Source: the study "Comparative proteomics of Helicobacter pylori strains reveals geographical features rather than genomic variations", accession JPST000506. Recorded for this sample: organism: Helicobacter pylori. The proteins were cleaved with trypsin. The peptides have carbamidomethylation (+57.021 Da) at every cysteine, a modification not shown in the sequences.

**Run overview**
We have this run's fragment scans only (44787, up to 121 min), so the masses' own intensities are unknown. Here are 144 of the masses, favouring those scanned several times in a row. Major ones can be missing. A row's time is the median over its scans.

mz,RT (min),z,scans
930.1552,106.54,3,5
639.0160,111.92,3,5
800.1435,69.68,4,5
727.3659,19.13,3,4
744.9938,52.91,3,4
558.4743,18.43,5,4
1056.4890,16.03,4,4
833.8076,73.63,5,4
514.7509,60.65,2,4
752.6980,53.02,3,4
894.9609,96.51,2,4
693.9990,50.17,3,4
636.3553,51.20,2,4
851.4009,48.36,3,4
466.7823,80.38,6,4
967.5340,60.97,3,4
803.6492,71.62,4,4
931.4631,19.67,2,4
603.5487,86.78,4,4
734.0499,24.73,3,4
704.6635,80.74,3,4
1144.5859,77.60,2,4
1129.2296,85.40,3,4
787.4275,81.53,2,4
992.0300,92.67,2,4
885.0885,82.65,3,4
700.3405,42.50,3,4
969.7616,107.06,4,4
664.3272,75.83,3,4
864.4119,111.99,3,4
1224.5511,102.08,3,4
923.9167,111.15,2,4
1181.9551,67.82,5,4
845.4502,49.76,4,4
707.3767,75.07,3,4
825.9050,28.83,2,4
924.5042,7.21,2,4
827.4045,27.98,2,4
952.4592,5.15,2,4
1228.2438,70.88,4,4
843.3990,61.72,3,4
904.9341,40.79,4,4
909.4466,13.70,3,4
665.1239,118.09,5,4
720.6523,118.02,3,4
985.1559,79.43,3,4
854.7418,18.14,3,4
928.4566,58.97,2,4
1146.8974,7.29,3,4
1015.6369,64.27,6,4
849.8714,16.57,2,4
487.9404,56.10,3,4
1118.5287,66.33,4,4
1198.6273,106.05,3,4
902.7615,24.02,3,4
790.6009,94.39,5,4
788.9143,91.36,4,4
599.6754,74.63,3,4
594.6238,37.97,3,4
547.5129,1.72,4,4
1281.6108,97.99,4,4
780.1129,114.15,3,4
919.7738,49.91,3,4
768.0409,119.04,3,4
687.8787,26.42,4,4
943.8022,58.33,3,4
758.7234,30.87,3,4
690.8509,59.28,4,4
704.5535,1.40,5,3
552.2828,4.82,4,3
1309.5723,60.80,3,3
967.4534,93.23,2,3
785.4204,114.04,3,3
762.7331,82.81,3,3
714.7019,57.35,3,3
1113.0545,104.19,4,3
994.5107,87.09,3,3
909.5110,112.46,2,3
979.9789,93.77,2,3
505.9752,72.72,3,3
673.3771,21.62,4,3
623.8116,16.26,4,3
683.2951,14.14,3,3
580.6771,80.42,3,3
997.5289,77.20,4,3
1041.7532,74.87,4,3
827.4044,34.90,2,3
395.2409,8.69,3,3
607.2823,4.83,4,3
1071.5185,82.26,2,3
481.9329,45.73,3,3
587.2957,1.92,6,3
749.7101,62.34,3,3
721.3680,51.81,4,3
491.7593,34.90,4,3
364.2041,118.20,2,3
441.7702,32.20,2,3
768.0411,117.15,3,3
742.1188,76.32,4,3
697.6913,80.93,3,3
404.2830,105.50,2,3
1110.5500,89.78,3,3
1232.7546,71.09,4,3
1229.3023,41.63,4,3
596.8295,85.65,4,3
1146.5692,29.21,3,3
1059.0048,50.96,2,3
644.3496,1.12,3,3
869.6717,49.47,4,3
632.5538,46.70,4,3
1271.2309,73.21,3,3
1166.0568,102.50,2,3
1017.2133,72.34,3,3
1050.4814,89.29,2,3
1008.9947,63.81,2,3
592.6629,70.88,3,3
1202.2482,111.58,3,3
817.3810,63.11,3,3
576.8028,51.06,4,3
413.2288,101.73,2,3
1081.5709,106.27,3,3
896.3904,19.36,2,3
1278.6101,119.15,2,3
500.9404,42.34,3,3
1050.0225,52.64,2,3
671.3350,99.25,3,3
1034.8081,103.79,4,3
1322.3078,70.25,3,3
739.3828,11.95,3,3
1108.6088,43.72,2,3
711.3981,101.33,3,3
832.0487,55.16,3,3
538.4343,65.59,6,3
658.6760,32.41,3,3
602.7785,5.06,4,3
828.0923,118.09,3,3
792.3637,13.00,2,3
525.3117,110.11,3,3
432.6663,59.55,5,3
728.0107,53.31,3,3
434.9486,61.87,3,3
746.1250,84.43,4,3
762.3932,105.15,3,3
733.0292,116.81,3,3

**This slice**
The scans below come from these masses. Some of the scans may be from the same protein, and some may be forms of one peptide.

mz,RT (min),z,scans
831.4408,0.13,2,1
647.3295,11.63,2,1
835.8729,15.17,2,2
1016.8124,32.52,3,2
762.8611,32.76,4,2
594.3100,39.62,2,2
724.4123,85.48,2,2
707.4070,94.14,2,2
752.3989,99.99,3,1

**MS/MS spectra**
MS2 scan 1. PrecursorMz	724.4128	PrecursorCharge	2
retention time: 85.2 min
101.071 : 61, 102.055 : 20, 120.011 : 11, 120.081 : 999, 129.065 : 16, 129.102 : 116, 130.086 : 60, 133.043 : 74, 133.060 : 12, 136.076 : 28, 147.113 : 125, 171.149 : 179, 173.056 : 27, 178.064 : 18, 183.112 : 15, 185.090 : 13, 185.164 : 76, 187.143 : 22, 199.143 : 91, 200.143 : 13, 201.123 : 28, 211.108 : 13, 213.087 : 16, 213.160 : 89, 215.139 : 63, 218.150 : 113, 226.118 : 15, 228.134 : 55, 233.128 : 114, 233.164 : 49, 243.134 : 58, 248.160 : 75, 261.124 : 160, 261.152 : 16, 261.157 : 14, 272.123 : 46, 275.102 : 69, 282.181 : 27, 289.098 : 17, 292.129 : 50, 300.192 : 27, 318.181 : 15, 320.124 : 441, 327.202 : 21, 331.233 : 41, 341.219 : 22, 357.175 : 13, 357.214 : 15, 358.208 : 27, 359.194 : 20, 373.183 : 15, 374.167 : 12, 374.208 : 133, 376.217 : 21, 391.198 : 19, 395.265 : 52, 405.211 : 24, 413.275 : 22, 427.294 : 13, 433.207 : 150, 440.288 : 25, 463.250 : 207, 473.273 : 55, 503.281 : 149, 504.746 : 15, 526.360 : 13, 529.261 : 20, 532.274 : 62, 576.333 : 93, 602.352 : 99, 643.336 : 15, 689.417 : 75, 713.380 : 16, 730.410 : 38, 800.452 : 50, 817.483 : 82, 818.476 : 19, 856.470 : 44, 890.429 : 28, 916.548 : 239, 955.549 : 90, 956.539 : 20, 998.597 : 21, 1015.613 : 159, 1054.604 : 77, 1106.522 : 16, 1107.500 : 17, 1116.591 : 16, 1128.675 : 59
Best hit: DGFIVVQLISQTK, secure, 99%
From: Peptidylprolyl isomerase (B0X41_07305, A0AB36KDM9)
Peak labels:
101.071	Imm-Q
120.081	Imm-F
129.102	y1-H2O
130.086	y1-NH3
147.113	y1
171.149	int VV-CO
173.056	b2
183.112	int IS-H2O
185.164	int IV-CO
199.143	int VV
200.143	int VQ-CO
201.123	int IS
213.160	int IV
228.134	int VQ
233.164	int FI-CO
248.160	y2
261.157	int FI
292.129	a3
318.181	int GFI
320.124	b3
327.202	int VVQ
341.219	int VQL
358.208	y3-H2O
359.194	y3-NH3
376.217	y3
405.211	a4
433.207	b4
440.288	int IVVQ
463.250	y4
532.274	b5
576.333	y5
689.417	y6
800.452	y7-NH3
817.483	y7
818.476	y7 isotope
916.548	y8
1015.613	y9

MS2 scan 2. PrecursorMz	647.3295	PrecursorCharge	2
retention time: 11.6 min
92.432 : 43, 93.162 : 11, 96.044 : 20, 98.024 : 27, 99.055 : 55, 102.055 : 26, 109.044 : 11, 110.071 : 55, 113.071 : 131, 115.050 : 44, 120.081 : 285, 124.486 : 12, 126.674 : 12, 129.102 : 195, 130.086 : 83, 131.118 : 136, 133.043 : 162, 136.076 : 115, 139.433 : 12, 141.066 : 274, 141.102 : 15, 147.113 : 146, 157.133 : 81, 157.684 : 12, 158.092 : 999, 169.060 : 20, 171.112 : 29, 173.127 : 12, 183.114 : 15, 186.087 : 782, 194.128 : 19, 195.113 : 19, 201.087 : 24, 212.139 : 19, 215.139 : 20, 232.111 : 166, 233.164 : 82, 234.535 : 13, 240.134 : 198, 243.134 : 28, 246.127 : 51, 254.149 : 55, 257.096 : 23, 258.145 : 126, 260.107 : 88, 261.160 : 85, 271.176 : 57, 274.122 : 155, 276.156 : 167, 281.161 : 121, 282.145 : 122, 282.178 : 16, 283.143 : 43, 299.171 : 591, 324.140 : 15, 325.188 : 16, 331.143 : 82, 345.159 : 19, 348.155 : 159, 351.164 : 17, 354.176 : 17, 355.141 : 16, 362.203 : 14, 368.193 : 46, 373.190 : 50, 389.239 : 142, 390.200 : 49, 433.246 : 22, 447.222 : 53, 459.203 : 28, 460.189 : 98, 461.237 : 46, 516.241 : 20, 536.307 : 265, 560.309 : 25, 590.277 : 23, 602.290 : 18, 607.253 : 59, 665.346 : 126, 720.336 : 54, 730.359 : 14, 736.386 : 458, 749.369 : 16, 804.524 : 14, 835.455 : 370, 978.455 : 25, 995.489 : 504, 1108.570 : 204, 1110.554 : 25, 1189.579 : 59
Best hit: NALCVAEFLEK, secure, 99%
From: Cystathionine gamma-synthase (metB, P56069)
Peak labels:
102.055	Imm-E
120.081	Imm-F
129.102	y1-H2O
130.086	y1-NH3
133.043	Imm-C(cam)
147.113	y1
158.092	a2
169.060	b2-NH3
171.112	int VA
186.087	b2
201.087	int AE
215.139	int LE-CO
232.111	int CV-CO
233.164	int FL-CO
243.134	int LE
246.127	int LC-CO
258.145	y2-H2O
260.107	int CV
261.160	int FL
271.176	a3
274.122	int LC
276.156	y2
281.161	b3-H2O
282.145	b3-NH3
283.143	b3-NH3 isotope
299.171	b3
331.143	int CVA
345.159	int ALC
348.155	int AEF
373.190	int LCV
389.239	y3
390.200	int EFL
447.222	int VAEF
459.203	b4
460.189	int CVAE
461.237	int AEFL
536.307	y4
665.346	y5
736.386	y6
835.455	y7
978.455	y8-NH3
995.489	y8
1108.570	y9

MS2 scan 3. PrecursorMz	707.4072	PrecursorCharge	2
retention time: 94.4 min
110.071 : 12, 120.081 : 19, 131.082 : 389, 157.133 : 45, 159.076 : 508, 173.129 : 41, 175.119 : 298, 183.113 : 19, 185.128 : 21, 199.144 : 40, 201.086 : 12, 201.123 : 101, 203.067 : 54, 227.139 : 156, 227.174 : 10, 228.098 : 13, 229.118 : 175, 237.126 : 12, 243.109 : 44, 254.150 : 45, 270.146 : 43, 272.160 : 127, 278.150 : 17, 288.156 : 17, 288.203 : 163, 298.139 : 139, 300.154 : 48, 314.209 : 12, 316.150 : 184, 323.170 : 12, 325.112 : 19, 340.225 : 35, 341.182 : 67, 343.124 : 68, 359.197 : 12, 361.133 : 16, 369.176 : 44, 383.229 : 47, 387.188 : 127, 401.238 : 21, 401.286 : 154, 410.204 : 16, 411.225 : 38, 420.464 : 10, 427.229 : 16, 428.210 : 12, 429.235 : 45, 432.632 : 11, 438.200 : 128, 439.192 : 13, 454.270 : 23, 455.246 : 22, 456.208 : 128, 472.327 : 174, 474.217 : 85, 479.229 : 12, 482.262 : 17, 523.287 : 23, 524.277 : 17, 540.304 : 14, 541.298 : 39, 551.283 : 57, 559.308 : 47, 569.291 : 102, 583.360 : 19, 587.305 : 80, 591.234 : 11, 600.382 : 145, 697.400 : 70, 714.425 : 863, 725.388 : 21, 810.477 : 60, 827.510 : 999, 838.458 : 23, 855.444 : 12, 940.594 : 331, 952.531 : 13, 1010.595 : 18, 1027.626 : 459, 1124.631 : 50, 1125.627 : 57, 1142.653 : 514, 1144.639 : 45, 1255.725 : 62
Best hit: SALDSLINQALLR, secure, 99%
From: Peptidylprolyl isomerase (B0X41_07305, A0AB36KDM9)
Peak labels:
131.082	a2
157.133	int AL-CO
159.076	b2
173.129	int SL-CO
175.119	y1
183.113	int SL-H2O
185.128	int AL
201.123	int SL
203.067	int DS
227.174	int LI
229.118	int LD
243.109	int NQ
254.150	b3-H2O
272.160	b3
288.203	y2
298.139	int LDS-H2O
300.154	int ALD
314.209	int SLI
316.150	int LDS
359.197	a4
369.176	b4-H2O
387.188	b4
401.286	y3
427.229	int INQA
429.235	int LDSL
456.208	b5-H2O
472.327	y4
474.217	b5
559.308	a6
569.291	b6-H2O
583.360	y5-NH3
587.305	b6
600.382	y5
697.400	y6-NH3
714.425	y6
810.477	y7-NH3
827.510	y7
940.594	y8
1010.595	y9-NH3
1027.626	y9
1125.627	y10-NH3
1142.653	y10
1255.725	y11

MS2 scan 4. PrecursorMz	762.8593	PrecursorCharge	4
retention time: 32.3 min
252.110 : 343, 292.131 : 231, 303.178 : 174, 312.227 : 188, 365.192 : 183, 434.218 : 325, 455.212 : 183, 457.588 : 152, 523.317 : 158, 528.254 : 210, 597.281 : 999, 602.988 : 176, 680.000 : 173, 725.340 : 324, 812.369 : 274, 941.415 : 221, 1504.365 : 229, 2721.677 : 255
Best hit: VVLYQITEQNFNHSFSAEESQYMQR, probable, 90%
From: Peptidylprolyl isomerase (B0X41_07305, A0AB36KDM9)
Peak labels:
252.110	int NH
292.131	int YQ
303.178	y2
312.227	b3
434.218	y3
597.281	y4
725.340	y5
812.369	y6
941.415	y7

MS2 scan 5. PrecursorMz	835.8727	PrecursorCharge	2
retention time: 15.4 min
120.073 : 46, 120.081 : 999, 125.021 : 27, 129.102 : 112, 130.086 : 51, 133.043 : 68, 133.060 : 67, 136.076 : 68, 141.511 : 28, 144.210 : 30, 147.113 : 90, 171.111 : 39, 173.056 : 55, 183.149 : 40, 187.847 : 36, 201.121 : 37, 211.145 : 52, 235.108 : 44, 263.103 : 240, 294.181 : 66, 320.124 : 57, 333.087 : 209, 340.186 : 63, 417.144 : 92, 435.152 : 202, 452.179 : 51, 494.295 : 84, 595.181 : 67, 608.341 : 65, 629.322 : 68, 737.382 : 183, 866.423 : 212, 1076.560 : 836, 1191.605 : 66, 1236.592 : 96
Best hit: GDFDCPLEENSLFK, secure, 99%
From: 4-(cytidine 5'-diphospho)-2-C-methyl-D-erythritol kinase (CV728_00445, A0A518YDJ5)
Peak labels:
120.081	Imm-F
129.102	y1-H2O
130.086	y1-NH3
133.043	Imm-C(cam)
147.113	y1
173.056	b2
183.149	int PL-CO
201.121	int SL
211.145	int PL
235.108	int DF-CO
263.103	int DF
294.181	y2
320.124	b3
340.186	int PLE
417.144	b4-H2O
435.152	b4
494.295	y4
595.181	b5
608.341	y5
737.382	y6
866.423	y7
1076.560	y9
1236.592	y10

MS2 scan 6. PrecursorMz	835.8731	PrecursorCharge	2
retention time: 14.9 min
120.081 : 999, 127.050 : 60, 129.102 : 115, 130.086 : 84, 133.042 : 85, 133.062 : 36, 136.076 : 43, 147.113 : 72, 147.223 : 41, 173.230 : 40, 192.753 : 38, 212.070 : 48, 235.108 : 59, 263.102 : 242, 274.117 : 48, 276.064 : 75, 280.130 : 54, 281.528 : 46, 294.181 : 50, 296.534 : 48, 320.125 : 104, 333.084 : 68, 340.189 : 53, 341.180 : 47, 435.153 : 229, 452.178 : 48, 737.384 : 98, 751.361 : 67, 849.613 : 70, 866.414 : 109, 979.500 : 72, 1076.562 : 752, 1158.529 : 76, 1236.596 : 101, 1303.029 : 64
Same precursor as scan 5. Recurring here: scan 5's b3, b4, y1, y2, y6, y7, y9 and y10.
Best hit: GDFDCPLEENSLFK, secure, 99%
From: 4-(cytidine 5'-diphospho)-2-C-methyl-D-erythritol kinase (CV728_00445, A0A518YDJ5)
Peak labels:
120.081	Imm-F
129.102	y1-H2O
130.086	y1-NH3
133.042	Imm-C(cam)
147.113	y1
235.108	int DF-CO
263.102	int DF
276.064	int DC
294.181	y2
320.125	b3
340.189	int PLE
435.153	b4
737.384	y6
866.414	y7
979.500	y8
1076.562	y9
1236.596	y10

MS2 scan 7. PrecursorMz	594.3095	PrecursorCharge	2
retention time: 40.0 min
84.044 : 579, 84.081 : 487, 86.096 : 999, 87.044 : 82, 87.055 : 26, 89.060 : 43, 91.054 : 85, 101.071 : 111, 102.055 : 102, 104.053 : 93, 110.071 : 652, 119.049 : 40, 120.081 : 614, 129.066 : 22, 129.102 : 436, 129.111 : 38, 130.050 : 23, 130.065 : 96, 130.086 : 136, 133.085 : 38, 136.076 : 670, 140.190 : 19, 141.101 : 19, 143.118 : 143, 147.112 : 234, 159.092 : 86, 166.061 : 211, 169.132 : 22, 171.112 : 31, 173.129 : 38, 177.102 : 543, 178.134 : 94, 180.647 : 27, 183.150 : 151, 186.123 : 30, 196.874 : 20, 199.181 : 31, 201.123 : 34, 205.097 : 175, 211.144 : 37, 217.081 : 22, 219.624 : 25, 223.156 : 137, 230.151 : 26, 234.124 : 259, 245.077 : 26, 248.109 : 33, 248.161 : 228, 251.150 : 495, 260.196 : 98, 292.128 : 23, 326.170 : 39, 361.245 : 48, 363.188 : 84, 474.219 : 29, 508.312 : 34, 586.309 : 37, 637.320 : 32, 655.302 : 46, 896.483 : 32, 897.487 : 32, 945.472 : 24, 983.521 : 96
Best hit: GFSGMLSFTLK, secure, 99%
From: Cystathionine gamma-synthase (metB, P56069)
Peak labels:
84.081	Imm-K-NH3
86.096	Imm-L/I
104.053	Imm-M
120.081	Imm-F
129.102	y1-H2O
130.086	y1-NH3
147.112	y1
177.102	a2
205.097	b2
260.196	y2
292.128	b3
361.245	y3
508.312	y4
896.483	y8
897.487	y8 isotope
983.521	y9

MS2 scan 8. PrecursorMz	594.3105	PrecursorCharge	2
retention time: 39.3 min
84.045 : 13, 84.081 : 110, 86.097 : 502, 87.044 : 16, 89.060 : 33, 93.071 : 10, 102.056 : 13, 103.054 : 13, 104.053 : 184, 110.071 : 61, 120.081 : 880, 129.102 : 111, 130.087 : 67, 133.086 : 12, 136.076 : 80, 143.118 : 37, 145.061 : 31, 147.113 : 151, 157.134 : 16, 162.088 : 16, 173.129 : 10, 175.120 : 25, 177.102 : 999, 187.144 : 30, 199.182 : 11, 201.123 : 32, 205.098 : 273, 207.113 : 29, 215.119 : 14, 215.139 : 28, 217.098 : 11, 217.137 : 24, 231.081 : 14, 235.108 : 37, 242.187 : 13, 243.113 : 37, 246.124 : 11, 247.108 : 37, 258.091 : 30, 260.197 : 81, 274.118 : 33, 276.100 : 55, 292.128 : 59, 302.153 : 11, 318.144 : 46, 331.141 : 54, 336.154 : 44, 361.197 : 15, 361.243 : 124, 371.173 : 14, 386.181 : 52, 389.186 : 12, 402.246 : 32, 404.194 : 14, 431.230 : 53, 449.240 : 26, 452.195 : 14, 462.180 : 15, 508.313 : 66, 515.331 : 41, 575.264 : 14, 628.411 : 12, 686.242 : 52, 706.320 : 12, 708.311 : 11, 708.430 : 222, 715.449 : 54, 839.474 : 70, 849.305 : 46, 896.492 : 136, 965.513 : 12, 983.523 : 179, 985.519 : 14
Same precursor as scan 7. The peaks in common include scan 7's b2, b3, y1, y2, y3, y4, y8 and y9.
Best hit: GFSGMLSFTLK, secure, 99%
From: Cystathionine gamma-synthase (metB, P56069)
Peak labels:
84.081	Imm-K-NH3
86.097	Imm-L/I
104.053	Imm-M
120.081	Imm-F
129.102	y1-H2O
130.087	y1-NH3
145.061	int SG
147.113	y1
173.129	int LS-CO
177.102	a2
187.144	int TL-CO
201.123	int LS
205.098	b2
207.113	int FS-CO
215.139	int TL
217.098	int FS-H2O
235.108	int FS
242.187	y2-H2O
258.091	int SGM-H2O
260.197	y2
274.118	b3-H2O
276.100	int SGM
292.128	b3
302.153	int GML
318.144	int SFT-H2O
331.141	b4-H2O
336.154	int SFT
361.243	y3
389.186	int SGML
449.240	int LSFT
462.180	b5-H2O
508.313	y4
575.264	b6-H2O
708.430	y6
839.474	y7
896.492	y8
965.513	y9-H2O
983.523	y9

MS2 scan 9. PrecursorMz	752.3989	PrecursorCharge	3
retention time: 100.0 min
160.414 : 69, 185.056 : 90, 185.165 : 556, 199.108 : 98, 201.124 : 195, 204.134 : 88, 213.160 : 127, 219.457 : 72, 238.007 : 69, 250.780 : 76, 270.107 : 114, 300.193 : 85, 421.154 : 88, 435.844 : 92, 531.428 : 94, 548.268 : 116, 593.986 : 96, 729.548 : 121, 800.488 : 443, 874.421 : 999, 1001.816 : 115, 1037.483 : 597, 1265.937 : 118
Best hit: VISLLETYLSVYPTQEASNK, probable, 90%
From: Helix-turn-helix domain-containing protein (EGM89_03565, A0AB74KMC7)
Peak labels:
185.165	a2
199.108	int PT
201.124	int IS
213.160	b2
300.193	b3
548.268	y5
874.421	y8
1037.483	y9

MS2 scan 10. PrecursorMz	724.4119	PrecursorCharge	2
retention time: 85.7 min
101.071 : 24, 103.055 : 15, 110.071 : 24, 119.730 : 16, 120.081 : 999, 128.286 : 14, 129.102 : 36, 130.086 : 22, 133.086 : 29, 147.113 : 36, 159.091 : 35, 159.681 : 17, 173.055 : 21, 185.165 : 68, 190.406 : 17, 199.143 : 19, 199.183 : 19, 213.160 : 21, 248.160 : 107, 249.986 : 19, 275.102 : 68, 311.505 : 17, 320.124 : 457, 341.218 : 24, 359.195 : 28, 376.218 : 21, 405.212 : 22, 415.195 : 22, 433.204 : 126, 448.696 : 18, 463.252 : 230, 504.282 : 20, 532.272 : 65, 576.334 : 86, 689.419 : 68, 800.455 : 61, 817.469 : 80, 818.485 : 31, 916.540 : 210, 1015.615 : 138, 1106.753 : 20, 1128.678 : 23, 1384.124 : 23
Same precursor as scan 1. Shared peaks include that scan's y2, y3, y4, y5, y6, y7, y8 and y9.
Best hit: DGFIVVQLISQTK, secure, 99%
From: Peptidylprolyl isomerase (B0X41_07305, A0AB36KDM9)
Peak labels:
101.071	Imm-Q
120.081	Imm-F
129.102	y1-H2O
130.086	y1-NH3
147.113	y1
173.055	b2
185.165	int IV-CO
199.143	int VV
213.160	int IV
248.160	y2
320.124	b3
341.218	int VQL
359.195	y3-NH3
376.218	y3
405.212	a4
415.195	b4-H2O
433.204	b4
463.252	y4
504.282	a5
532.272	b5
576.334	y5
689.419	y6
800.455	y7-NH3
817.469	y7
818.485	y7 isotope
916.540	y8
1015.615	y9
1128.678	y10

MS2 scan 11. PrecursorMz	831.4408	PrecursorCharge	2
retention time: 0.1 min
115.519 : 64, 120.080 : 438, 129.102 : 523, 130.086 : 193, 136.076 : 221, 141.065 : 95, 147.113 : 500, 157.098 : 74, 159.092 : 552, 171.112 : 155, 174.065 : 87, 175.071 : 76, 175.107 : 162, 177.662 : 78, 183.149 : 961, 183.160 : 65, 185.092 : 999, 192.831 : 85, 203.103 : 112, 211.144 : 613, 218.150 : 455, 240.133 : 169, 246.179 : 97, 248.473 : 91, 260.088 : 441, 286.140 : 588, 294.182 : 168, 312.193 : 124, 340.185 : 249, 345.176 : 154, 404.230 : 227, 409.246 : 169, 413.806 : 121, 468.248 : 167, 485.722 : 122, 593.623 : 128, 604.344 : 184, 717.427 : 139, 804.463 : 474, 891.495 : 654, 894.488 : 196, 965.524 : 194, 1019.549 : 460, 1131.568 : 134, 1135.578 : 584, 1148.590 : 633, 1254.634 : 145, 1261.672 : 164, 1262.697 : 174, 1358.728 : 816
Best hit: TTTPLEQSSLSLWAK, secure, 99%
From: Peptidylprolyl isomerase (B0X41_07305, A0AB36KDM9)
Peak labels:
129.102	y1-H2O
130.086	y1-NH3
147.113	y1
159.092	Imm-W
175.071	int SS
175.107	a2
183.149	int PL-CO
185.092	b2-H2O
203.103	b2
211.144	int PL
218.150	y2
286.140	b3-H2O
294.182	int TPL-H2O
312.193	int TPL
340.185	int PLE
404.230	y3
468.248	int PLEQ
604.344	y5
717.427	y6
804.463	y7
891.495	y8
1019.549	y9
1131.568	y10-NH3
1148.590	y10
1261.672	y11
1358.728	y12

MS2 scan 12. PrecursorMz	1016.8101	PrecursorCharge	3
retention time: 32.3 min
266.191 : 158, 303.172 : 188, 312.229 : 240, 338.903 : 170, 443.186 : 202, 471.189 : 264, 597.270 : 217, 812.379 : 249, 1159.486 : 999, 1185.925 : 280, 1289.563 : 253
The same neutral mass as scan 4, at another charge and at about the same time. The peaks in common include that scan's b3, y2, y4 and y6.
Best hit: VVLYQITEQNFNHSFSAEESQYMQR, uncertain, 60%; other, uncertain, 40%
From: Peptidylprolyl isomerase (B0X41_07305, A0AB36KDM9), if the peptide is right
Peak labels:
303.172	y2
312.229	b3
597.270	y4
812.379	y6

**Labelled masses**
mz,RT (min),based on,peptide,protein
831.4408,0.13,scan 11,TTTPLEQSSLSLWAK,Peptidylprolyl isomerase (A0AB36KDM9)
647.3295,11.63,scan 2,NALCVAEFLEK,metB
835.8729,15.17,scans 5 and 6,GDFDCPLEENSLFK,4-(cytidine 5'-diphospho)-2-C-methyl-D-erythritol kinase (A0A518YDJ5)
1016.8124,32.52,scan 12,VVLYQITEQNFNHSFSAEESQYMQR (uncertain),"Peptidylprolyl isomerase (A0AB36KDM9), if the peptide is right"
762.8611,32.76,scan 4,VVLYQITEQNFNHSFSAEESQYMQR,Peptidylprolyl isomerase (A0AB36KDM9)
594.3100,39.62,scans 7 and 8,GFSGMLSFTLK,metB
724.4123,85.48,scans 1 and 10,DGFIVVQLISQTK,Peptidylprolyl isomerase (A0AB36KDM9)
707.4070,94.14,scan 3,SALDSLINQALLR,Peptidylprolyl isomerase (A0AB36KDM9)
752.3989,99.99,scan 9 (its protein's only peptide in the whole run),VISLLETYLSVYPTQEASNK,Helix-turn-helix domain-containing protein (A0AB74KMC7) (rests on one peptide)

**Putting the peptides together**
- Scans 1, 3, 4, 10 and 11: 4 peptides of Peptidylprolyl isomerase (B0X41_07305, A0AB36KDM9). These scans cover residues 90-102, 172-186, 338-350 and 434-458 of its 487 residues. Scan 12 may belong here too.
- Scans 2, 7 and 8: 2 peptides of Cystathionine gamma-synthase (metB, P56069). These scans cover residues 255-265 and 292-302 of its 380 residues.